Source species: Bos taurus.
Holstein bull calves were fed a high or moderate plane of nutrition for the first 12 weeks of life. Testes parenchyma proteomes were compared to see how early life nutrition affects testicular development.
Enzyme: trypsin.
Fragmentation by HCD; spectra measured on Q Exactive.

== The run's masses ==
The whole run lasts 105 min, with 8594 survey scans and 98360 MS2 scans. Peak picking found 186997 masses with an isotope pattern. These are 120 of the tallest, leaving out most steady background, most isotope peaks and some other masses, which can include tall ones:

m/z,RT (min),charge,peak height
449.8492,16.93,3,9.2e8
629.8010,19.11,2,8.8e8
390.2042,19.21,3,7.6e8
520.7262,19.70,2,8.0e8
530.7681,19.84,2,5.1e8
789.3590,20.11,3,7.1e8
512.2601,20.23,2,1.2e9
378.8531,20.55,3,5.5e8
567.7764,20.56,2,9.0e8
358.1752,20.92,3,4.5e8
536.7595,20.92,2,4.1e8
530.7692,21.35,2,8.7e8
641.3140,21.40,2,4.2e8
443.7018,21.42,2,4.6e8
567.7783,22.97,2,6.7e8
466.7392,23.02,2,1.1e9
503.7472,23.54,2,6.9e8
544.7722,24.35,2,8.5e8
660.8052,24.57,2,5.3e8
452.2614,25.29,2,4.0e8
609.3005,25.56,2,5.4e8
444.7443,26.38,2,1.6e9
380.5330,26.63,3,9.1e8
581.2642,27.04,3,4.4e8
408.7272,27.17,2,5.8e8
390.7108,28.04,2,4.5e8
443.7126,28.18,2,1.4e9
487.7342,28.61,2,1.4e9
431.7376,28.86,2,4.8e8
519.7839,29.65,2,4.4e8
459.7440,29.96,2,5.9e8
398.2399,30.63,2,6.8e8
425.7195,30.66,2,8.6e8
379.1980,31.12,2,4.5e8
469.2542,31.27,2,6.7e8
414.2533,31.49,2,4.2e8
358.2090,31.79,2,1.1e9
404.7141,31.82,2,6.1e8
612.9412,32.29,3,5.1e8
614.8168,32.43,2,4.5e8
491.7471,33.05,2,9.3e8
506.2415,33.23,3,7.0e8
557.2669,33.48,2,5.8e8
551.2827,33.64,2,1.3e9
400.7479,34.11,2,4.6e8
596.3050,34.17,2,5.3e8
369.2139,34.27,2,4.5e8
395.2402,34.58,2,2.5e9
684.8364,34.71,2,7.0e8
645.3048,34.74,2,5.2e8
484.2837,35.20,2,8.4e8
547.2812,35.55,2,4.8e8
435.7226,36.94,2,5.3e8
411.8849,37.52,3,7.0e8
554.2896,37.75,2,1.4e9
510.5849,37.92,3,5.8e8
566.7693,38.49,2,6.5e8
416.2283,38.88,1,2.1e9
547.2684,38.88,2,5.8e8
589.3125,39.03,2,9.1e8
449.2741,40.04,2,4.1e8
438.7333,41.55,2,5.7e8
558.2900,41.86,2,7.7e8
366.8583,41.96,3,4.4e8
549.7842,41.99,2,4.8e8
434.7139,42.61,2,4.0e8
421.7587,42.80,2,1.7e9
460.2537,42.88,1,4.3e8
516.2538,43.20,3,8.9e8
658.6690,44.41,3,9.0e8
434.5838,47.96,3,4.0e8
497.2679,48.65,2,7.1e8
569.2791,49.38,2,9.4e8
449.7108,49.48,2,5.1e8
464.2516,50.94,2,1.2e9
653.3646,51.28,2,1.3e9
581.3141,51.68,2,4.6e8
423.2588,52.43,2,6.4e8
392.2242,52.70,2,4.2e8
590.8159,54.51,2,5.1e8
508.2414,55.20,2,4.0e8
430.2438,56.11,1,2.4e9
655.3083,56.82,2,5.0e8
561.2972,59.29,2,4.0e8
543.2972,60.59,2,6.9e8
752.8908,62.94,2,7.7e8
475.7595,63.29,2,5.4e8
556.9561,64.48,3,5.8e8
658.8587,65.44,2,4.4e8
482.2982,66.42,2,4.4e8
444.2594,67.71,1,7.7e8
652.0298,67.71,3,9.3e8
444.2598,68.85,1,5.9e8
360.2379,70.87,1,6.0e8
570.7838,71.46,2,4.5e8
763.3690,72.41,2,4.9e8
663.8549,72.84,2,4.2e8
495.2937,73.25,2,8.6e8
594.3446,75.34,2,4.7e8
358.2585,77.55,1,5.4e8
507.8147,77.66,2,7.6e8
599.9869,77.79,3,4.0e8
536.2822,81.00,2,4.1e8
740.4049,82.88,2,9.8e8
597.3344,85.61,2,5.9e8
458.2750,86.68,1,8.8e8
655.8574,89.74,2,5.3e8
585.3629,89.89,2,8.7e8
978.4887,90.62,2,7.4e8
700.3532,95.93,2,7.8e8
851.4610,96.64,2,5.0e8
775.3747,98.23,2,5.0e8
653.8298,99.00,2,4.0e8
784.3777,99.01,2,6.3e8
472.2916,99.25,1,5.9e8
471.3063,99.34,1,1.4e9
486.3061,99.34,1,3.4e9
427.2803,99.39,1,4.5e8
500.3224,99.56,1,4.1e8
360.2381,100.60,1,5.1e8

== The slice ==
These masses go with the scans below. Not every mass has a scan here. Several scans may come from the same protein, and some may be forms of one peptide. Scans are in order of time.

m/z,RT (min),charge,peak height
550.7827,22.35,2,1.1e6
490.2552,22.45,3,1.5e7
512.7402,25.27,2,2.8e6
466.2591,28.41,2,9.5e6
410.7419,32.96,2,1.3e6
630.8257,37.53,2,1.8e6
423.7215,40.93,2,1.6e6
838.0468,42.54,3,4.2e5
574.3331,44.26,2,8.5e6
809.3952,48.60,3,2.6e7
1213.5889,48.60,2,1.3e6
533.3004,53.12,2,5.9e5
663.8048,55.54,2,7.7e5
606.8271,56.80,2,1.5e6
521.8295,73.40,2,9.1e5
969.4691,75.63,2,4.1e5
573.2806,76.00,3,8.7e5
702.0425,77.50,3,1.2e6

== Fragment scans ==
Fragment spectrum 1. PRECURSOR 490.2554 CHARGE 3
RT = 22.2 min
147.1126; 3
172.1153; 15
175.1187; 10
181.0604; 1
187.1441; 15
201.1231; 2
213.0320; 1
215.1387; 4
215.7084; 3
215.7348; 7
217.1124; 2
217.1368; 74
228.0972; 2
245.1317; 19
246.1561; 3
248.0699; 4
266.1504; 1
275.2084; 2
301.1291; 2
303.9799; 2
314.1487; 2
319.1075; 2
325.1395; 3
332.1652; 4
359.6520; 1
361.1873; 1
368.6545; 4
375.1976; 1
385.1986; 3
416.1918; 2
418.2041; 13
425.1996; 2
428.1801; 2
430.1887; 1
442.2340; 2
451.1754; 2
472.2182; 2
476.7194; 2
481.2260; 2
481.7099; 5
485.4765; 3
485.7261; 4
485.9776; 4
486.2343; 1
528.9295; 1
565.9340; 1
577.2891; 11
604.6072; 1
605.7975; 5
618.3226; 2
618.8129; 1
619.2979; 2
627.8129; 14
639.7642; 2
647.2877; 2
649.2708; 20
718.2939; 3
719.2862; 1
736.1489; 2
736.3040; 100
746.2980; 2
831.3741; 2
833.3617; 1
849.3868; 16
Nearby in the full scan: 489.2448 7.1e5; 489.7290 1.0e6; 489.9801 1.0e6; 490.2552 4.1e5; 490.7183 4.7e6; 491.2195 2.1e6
Identified fragments:
- 175.1187: y1
- 187.1441: a2
- 215.1387: b2
- 246.1561: y2
- 375.1976: y3
- 472.2182: y4-18
- 577.2891: y10(2+)
- 618.8129: y11-18(2+)
- 619.2979: y11-17(2+)
- 627.8129: y11(2+)
Candidate peptides:
1. TITPQNAPRDEAR | high, 90%

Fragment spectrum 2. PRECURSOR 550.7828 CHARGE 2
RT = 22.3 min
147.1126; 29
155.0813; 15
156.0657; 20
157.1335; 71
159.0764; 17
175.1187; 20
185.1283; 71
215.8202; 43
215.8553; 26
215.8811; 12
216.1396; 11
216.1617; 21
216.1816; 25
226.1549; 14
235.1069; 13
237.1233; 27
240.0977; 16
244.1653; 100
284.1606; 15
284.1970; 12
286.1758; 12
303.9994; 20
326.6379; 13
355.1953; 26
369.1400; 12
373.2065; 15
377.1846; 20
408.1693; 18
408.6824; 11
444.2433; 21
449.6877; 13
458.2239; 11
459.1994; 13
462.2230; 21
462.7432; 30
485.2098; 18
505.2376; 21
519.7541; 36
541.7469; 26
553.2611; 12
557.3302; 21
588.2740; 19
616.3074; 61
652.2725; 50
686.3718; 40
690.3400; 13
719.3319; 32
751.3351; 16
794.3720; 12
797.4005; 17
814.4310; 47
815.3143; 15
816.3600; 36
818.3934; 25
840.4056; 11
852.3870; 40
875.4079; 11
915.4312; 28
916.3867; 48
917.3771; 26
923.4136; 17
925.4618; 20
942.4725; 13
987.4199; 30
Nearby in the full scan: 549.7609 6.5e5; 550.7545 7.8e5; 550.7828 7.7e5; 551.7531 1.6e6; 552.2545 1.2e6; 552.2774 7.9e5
Identified fragments:
- 147.1126: y1
- 159.0764: b2
- 226.1549: y2-18
- 244.1653: y2
- 355.1953: y3-18
- 373.2065: y3
- 444.2433: y4
- 462.7432: y8-18(2+)
- 557.3302: y5
- 686.3718: y6
- 797.4005: y7-17
- 814.4310: y7
- 925.4618: y8-17
Candidate peptides:
1. ASQQELAEPK | very high, 99%

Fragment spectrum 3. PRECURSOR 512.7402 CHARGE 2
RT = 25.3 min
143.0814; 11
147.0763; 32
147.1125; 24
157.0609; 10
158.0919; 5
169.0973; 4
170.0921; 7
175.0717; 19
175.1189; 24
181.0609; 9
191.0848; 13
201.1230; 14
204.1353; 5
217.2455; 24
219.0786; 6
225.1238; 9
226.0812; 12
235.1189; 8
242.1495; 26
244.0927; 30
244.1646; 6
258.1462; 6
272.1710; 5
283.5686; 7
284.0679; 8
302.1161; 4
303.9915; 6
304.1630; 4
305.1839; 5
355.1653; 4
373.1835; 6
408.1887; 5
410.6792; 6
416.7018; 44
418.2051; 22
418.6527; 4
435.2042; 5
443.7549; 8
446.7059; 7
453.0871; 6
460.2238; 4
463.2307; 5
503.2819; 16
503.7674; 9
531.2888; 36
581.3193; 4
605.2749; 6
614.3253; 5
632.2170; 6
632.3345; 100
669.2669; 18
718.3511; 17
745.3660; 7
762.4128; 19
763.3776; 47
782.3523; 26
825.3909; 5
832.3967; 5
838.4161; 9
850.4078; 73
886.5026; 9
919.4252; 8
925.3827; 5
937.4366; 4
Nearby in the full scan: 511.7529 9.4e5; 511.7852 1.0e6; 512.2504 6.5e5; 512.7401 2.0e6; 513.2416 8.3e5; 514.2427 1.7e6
Identified fragments:
- 147.0763: a2
- 157.0609: b2-18
- 158.0919: y1-17
- 175.0717: b2
- 175.1189: y1
- 191.0848: SM-28 internal
- 219.0786: SM internal
- 244.0927: b3-18
- 304.1630: y2
- 373.1835: y6-18(2+)
- 416.7018: y7-18(2+)
- 418.2051: y3
- 460.2238: y8-18(2+)
- 531.2888: y4
- 614.3253: y5-18
- 632.3345: y5
- 745.3660: y6-18
- 763.3776: y6
- 832.3967: y7-18
- 850.4078: y7
- 919.4252: y8-18
- 937.4366: y8
Candidate peptides:
1. SSSMTLNER | very high, 99%

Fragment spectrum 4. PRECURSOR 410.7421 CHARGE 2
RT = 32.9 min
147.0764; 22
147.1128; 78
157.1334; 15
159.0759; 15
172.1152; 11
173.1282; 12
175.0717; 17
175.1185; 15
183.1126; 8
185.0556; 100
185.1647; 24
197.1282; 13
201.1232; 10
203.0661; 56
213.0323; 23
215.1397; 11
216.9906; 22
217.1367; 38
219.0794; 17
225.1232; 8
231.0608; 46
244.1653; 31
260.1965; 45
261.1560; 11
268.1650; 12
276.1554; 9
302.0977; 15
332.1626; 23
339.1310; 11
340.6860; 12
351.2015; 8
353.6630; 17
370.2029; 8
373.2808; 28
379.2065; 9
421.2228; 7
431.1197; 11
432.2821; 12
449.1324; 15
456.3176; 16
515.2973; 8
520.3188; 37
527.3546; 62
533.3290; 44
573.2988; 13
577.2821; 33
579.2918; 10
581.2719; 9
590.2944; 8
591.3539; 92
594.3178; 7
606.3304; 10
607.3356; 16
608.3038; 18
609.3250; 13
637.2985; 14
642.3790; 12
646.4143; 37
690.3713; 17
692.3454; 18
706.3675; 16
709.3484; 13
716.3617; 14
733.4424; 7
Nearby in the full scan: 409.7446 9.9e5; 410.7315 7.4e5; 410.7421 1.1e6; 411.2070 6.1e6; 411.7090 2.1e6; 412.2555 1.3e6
Identified fragments:
- 147.0764: a2
- 147.1128: y1
- 175.0717: b2
- 260.1965: y2
- 432.2821: y4
- 533.3290: y5
- 646.4143: y6
- 733.4424: y7
Candidate peptides:
1. SSLTATIK | low, 55%
2. SSISSVLK | low, 45%
Another sequence also explains some of the peaks.
Another precursor seems to contribute: DDAM(ox)LLK (2+), giving b2 231.0608, b3 302.0977, y3 373.2808, b4 449.1324, y4 520.3188, y5 591.3539

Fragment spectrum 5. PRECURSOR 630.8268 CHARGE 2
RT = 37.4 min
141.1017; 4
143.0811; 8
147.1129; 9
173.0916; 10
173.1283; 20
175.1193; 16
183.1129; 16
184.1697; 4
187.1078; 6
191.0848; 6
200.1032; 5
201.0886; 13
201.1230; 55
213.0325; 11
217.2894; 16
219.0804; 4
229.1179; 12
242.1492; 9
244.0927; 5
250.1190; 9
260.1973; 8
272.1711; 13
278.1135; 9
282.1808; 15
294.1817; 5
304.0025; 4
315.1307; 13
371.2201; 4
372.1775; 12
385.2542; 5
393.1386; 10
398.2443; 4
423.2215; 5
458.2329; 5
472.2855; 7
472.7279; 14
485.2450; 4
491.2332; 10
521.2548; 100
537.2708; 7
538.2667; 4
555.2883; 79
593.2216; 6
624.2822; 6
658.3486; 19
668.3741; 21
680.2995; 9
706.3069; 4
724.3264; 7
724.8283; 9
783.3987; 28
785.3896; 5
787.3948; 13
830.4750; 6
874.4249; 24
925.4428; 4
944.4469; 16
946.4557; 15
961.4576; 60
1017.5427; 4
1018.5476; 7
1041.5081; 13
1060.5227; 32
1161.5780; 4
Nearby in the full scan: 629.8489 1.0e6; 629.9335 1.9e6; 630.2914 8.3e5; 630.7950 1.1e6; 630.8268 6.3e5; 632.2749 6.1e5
Identified fragments:
- 173.1283: a2
- 175.1193: y1
- 183.1129: b2-18
- 201.1230: b2
- 272.1711: y2
- 282.1808: b3-18
- 385.2542: y3
- 472.2855: y4
- 658.3486: y6
- 787.3948: y7
- 874.4249: y8
- 961.4576: y9
- 1060.5227: y10
- 1161.5780: y11
Candidate peptides:
1. VTVSSEGESLPR | very high, 99%
Another precursor seems to contribute: AENYDIPPADR (2+), giving b2 201.0886, b3 315.1307, y4 458.2329, y5 555.2883, b5 593.2216, y6 668.3741, b6 706.3069, y7 783.3987, y8 946.4557

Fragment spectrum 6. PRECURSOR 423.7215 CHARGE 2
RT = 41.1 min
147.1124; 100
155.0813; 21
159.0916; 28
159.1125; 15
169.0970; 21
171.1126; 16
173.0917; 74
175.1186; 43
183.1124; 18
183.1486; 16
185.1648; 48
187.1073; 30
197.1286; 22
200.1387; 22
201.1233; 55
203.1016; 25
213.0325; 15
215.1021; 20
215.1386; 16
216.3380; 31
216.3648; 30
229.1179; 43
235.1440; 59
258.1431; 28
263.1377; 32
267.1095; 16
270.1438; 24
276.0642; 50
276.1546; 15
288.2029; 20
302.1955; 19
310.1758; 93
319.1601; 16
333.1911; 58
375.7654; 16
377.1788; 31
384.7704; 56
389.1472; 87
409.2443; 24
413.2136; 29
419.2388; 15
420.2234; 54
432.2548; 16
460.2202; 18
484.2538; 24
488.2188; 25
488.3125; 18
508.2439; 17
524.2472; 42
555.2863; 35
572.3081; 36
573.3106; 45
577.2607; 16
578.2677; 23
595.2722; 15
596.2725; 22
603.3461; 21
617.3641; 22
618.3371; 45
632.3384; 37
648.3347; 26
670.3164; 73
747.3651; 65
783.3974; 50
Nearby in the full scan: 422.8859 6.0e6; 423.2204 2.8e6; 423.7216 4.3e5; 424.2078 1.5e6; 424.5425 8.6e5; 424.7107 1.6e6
Identified fragments:
- 147.1124: y1
- 159.0916: imm. W
- 187.1073: a2
- 215.1021: b2
- 258.1431: a3
- 333.1911: y2
- 432.2548: y3
- 632.3384: y5
- 747.3651: y6
Candidate peptides:
1. VDAEVWK | high, 95%
Another precursor seems to contribute: C(cam)DLVLDAAHEK (3+), giving b2 276.0642, y2 276.1546, b3 389.1472, y3 413.2136, y4 484.2538, b4 488.2188, y5 555.2863, y6 670.3164, y7 783.3974

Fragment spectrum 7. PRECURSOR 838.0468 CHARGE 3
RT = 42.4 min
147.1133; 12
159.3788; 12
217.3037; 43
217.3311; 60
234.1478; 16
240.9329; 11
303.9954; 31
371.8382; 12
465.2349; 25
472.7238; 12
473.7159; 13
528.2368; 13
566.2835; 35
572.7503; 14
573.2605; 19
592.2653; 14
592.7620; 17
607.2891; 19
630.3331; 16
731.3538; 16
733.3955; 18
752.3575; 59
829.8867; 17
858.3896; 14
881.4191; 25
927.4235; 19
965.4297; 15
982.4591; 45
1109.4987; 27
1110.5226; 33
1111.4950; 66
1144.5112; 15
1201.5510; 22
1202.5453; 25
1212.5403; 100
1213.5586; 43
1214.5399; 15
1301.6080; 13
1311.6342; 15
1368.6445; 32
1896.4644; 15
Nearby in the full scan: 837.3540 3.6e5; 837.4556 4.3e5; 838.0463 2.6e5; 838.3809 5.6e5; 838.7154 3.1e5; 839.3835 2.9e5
Identified fragments:
- 147.1133: y1
- 234.1478: y2
- 465.2349: y5
- 528.2368: b9-18(2+)
- 566.2835: y6
- 572.7503: b10(2+)
- 592.2653: b11-18(2+)
- 592.7620: b11-17(2+)
- 752.3575: y7
- 858.3896: b7
- 881.4191: y8
- 965.4297: y9-17
- 982.4591: y9
- 1111.4950: y10
- 1144.5112: b10
- 1201.5510: b11
- 1202.5453: b11 isotope
- 1212.5403: y11
- 1311.6342: y12
- 1368.6445: y13
Candidate peptides:
1. VEHNQSYSQAGVTETEWTSGSSK | high, 90%

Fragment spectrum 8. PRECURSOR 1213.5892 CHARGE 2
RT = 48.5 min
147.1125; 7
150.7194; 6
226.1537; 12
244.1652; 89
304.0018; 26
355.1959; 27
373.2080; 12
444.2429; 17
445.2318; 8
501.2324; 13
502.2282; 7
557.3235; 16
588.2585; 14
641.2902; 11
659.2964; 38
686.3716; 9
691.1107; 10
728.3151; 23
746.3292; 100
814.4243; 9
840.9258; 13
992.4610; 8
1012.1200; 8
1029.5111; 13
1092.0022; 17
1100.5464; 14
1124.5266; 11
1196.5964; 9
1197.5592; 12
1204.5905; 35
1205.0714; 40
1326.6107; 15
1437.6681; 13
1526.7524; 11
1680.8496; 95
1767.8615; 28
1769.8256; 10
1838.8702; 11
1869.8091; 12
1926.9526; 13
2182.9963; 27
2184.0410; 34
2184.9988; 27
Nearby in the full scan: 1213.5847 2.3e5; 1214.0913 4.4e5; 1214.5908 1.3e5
Relative to scan 2, this peptide measures about 1325.61 Da heavier. The peaks in common include that scan's y1, y2, y3, y4, y5, y6 and y7.
Identified fragments:
- 147.1125: y1
- 226.1537: y2-18
- 244.1652: y2
- 355.1959: y3-18
- 373.2080: y3
- 444.2429: y4
- 501.2324: b5
- 557.3235: y5
- 588.2585: b6
- 641.2902: b7-18
- 659.2964: b7
- 686.3716: y6
- 728.3151: b8-18
- 746.3292: b8
- 814.4243: y7
- 840.9258: y16(2+)
- 1029.5111: y9
- 1092.0022: b22(2+)
- 1100.5464: y10
- 1197.5592: b13
- 1204.5905: parent-18(2+)
- 1205.0714: parent-17(2+)
- 1326.6107: b14
- 1526.7524: y14
- 1680.8496: y16
- 1767.8615: y17
- 1838.8702: y18
- 1869.8091: b19
- 2182.9963: b22
Candidate peptides:
1. KDEGASASPGPSLEASQQELAEPK | very high, 99%

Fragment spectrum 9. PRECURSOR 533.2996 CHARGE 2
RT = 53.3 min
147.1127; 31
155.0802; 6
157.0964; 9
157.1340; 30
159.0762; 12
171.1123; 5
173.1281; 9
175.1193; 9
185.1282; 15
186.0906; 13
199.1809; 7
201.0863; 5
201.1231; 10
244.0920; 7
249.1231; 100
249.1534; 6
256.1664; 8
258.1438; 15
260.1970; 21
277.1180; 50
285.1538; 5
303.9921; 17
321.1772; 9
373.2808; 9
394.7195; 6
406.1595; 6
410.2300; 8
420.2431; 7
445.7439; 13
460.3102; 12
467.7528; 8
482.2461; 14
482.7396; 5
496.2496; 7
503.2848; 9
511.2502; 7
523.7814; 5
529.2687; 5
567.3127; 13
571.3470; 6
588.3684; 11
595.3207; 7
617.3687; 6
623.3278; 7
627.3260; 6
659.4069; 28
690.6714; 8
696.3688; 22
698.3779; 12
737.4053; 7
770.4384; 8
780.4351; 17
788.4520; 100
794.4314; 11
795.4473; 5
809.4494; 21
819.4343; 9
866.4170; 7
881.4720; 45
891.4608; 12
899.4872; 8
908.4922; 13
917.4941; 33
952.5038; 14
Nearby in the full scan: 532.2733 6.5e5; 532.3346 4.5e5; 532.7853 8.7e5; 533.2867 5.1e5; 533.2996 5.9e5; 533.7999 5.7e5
Identified fragments:
- 147.1127: y1
- 157.1340: a2
- 185.1282: b2
- 321.1772: y3
- 420.2431: y4
- 467.7528: y10-18(2+)
- 567.3127: y5
- 737.4053: y7
- 794.4314: y8
- 881.4720: y9
- 952.5038: y10
Candidate peptides:
1. LASGGLFVSSK | very high, 99%
Another precursor seems to contribute: TGVLTVASYR (2+), giving b2 159.0762, y1 175.1193, b3 258.1438, y4 496.2496, b6 571.3470, y5 595.3207, y6 696.3688, y7 809.4494

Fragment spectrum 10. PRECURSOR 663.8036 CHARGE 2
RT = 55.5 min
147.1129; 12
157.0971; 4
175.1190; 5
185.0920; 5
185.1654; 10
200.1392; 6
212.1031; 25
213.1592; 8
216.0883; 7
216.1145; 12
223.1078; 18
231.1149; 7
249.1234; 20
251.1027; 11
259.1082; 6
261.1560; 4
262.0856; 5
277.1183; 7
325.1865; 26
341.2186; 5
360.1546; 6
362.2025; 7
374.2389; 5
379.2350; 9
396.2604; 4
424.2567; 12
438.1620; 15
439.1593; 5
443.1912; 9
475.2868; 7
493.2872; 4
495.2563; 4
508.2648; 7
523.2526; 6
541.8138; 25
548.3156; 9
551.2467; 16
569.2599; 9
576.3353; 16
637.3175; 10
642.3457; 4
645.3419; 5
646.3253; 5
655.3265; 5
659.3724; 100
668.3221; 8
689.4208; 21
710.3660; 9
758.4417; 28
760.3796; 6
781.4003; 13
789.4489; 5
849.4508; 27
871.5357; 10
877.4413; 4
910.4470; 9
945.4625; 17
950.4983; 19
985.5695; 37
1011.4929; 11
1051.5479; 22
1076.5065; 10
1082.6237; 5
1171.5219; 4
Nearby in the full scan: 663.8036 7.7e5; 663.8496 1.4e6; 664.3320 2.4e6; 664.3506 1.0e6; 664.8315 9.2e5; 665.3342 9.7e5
Identified fragments:
- 175.1190: y1
- 223.1078: a2
- 251.1027: b2
- 439.1593: b4
- 760.3796: y6
- 945.4625: y8
- 1076.5065: y9
Candidate peptides:
1. SYMGQDLDIER | high, 90%
Another precursor seems to contribute: EDPNLVPSITNK (2+), giving y1 147.1129, y2 261.1560, y3 362.2025, y4 475.2868, b5 569.2599, y6 659.3724, b6 668.3221, y7 758.4417, y9 985.5695, y10 1082.6237

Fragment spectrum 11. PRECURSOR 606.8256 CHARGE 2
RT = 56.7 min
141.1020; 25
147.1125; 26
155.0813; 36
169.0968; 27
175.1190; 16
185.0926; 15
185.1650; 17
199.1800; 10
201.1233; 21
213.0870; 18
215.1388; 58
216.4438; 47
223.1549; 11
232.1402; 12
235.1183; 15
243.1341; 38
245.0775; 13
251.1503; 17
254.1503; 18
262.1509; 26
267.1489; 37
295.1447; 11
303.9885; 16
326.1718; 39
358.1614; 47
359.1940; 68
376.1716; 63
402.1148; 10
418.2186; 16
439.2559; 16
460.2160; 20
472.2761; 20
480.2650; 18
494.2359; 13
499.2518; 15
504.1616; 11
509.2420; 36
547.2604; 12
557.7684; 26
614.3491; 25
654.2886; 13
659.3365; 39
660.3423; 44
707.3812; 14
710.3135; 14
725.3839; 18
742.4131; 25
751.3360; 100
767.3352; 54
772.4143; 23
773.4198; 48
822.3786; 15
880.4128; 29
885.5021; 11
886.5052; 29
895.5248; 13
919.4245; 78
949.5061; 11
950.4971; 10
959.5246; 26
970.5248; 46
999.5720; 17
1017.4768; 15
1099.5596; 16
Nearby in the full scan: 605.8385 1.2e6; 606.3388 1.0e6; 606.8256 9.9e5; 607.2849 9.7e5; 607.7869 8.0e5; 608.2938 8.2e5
Identified fragments:
- 147.1125: y1
- 215.1388: a2
- 243.1341: b2
- 326.1718: LPD internal
- 358.1614: b3
- 359.1940: y3
- 472.2761: y4
- 614.3491: y6
- 725.3839: y7-17
- 742.4131: y7
- 970.5248: y9
- 1099.5596: y10
Candidate peptides:
1. LEDIQAALPDK | very high, 99%
Another precursor seems to contribute: FFPAPYNDSR (2+), giving y1 175.1190, y2 262.1509, b2 295.1447, y5 654.2886, y6 751.3360, y7 822.3786, y8 919.4245

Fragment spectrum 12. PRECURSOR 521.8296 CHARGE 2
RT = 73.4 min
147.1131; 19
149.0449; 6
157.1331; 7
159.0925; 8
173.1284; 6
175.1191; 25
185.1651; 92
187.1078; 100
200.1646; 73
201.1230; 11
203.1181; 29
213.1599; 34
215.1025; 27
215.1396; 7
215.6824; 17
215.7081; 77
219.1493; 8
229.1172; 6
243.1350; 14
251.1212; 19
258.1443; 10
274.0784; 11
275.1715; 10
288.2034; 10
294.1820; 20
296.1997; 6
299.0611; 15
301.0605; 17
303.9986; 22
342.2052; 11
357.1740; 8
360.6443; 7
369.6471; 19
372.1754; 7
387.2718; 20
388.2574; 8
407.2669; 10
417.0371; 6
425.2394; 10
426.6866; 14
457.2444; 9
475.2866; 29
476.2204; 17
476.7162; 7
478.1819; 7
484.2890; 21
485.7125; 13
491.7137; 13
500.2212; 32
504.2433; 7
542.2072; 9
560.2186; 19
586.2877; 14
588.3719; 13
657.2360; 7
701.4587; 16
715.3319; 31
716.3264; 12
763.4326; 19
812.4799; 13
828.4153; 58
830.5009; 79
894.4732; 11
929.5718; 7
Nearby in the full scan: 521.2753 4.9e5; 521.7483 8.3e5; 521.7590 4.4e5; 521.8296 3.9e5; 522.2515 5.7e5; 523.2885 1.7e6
Identified fragments:
- 147.1131: y1
- 185.1651: a2
- 213.1599: b2
- 258.1443: y2-17
- 275.1715: y2
- 342.2052: b3
- 388.2574: y3
- 475.2866: y4
- 588.3719: y5
- 701.4587: y6
- 812.4799: y7-18
- 830.5009: y7
- 929.5718: y8
Candidate peptides:
1. LVELISLQK | very high, 99%
Another precursor seems to contribute: DVIEEYFK (2+), giving b2 215.1025, y2 294.1820, y3 457.2444, y4 586.2877, y5 715.3319, y6 828.4153

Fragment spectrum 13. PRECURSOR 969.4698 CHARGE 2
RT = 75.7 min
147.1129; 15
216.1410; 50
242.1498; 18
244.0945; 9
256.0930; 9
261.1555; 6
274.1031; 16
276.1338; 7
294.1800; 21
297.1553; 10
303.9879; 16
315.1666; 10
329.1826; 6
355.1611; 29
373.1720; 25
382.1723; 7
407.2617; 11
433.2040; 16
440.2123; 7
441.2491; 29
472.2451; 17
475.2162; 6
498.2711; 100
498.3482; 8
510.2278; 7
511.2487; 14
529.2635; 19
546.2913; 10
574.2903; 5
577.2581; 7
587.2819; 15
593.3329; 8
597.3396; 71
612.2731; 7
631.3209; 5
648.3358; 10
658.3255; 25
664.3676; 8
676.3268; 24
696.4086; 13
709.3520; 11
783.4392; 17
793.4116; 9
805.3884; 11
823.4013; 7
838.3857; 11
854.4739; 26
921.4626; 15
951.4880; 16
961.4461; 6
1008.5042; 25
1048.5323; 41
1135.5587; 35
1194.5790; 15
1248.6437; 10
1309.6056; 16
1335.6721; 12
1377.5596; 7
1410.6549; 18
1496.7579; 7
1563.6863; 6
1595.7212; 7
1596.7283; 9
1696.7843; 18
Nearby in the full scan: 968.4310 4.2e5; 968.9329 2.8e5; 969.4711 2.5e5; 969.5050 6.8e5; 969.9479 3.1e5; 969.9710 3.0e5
Identified fragments:
- 147.1129: y1
- 242.1498: b2
- 261.1555: y2
- 329.1826: b3
- 433.2040: y4
- 529.2635: y5-17
- 546.2913: y5
- 709.3520: y6
- 805.3884: y14(2+)
- 838.3857: y7
- 951.4880: y8
- 1048.5323: y9
- 1135.5587: y10
- 1248.6437: y11
- 1335.6721: y12
- 1696.7843: y15
Candidate peptides:
1. IQSNC(cam)SLSPIEYLGDNK | very high, 99%
Another precursor seems to contribute: EGGVGQTDWSGAEAGEFLK (2+), giving b3 244.0945, y5 593.3329, y6 664.3676, y7 793.4116, y9 921.4626, y10 1008.5042, y11 1194.5790, y12 1309.6056, y13 1410.6549

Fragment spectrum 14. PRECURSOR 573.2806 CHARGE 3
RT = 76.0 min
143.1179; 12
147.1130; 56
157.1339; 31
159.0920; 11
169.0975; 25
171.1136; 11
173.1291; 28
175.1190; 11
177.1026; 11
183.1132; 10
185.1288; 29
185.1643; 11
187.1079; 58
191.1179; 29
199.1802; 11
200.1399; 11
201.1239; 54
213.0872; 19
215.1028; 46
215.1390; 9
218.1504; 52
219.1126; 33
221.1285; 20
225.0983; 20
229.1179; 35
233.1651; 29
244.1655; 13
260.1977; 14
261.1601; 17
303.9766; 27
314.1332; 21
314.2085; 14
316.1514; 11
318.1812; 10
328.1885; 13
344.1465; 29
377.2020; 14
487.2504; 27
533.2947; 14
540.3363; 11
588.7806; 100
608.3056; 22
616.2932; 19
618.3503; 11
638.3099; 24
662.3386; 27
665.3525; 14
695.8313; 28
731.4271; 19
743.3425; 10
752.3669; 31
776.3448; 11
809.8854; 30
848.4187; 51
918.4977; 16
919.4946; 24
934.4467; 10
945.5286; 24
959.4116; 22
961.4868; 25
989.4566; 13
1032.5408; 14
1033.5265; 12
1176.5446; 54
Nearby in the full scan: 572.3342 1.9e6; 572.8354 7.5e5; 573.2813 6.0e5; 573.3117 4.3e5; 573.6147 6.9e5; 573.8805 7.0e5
Identified fragments: none made
Candidate peptides: no confident match

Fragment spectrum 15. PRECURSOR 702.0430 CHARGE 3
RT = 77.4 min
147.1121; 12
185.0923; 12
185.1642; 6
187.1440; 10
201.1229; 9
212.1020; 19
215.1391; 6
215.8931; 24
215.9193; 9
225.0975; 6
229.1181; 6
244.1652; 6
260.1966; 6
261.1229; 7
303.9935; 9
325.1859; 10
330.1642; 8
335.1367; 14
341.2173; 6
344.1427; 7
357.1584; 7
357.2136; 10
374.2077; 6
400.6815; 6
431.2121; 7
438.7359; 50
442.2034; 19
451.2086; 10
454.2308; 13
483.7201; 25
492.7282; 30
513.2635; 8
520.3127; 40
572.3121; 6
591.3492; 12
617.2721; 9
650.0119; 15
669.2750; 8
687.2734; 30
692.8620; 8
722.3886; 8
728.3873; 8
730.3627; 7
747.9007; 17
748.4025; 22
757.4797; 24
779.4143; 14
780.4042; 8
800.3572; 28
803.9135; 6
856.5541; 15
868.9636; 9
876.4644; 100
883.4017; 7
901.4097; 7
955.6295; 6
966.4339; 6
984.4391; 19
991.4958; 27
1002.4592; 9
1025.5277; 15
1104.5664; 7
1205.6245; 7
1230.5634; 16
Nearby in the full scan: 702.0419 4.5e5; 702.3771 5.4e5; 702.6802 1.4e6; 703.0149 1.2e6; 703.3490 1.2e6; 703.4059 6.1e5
Identified fragments:
- 357.2136: y3
- 513.2635: y10(2+)
- 650.0119: y18(3+)
- 728.3873: y7
- 747.9007: y14(2+)
- 748.4025: y14(2+) isotope
- 803.9135: y15-17(2+)
- 868.9636: y16(2+)
- 1025.5277: y10
Candidate peptides:
1. GVPNLEPIKMPEAGEGKPQI | high, 90%
Another precursor seems to contribute: HSVESM(ox)ITTLDPGMAPYIK (3+), giving y1 147.1121, b2 225.0975, y2 260.1966, y4 520.3127, y5 591.3492, b6 687.2734, y6 722.3886, y7 779.4143, b7 800.3572, y8 876.4644, b8 901.4097, b9 1002.4592, y10 1104.5664, y11 1205.6245, b11 1230.5634

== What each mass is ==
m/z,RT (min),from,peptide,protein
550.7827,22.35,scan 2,ASQQELAEPK,GAGE domain-containing protein (A0A3Q1MN52)
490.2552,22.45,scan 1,TITPQNAPRDEAR,BCLAF1
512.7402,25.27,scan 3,SSSMTLNER,BCLAF1
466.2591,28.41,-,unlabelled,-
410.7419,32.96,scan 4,SSLTATIK (uncertain),"Ig-like domain-containing protein (A5D7Q2), if the peptide is right"
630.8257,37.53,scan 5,VTVSSEGESLPR,a variant or close relative of Ig mu chain C region (A0A3Q1M032)
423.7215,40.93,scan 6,VDAEVWK,Ig-like domain-containing protein (A5D7Q2)
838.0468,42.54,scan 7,VEHNQSYSQAGVTETEWTSGSSK,TMPO
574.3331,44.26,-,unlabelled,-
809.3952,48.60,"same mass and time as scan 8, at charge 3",KDEGASASPGPSLEASQQELAEPK,GAGE domain-containing protein (A0A3Q1MN52)
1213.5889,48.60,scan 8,KDEGASASPGPSLEASQQELAEPK,GAGE domain-containing protein (A0A3Q1MN52)
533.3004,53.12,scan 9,LASGGLFVSSK,TMPO
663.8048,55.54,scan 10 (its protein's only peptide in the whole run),SYMGQDLDIER,IRF1 (rests on one peptide)
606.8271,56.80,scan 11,LEDIQAALPDK,VWA5A
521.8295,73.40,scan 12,LVELISLQK,VWA5A
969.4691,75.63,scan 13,IQSNC(cam)SLSPIEYLGDNK,VWA5A
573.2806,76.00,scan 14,unlabelled,-
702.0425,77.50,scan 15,GVPNLEPIKMPEAGEGKPQI,GAGE domain-containing protein (A0A3Q1MN52)

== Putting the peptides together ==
- Scans 1 and 3: 2 peptides of BCL2 associated transcription factor 1 (BCLAF1, F1MQU4). These scans cover residues 302-314 and 621-629 of its 919 residues.
- Scans 2, 8 and 15: 3 peptides of GAGE domain-containing protein (LOC100848555, A0A3Q1MN52). These scans cover residues 53-76 and 91-110 of its 110 residues.
- Scans 7 and 9: 2 peptides of Thymopoietin (TMPO, F1MCA8). These scans cover residues 267-277 and 415-437 of its 652 residues.
- Scans 11, 12 and 13: 3 peptides of von Willebrand factor A domain-containing protein 5A (VWA5A, F1N0E6). These scans cover residues 195-211, 680-688 and 707-717 of its 785 residues.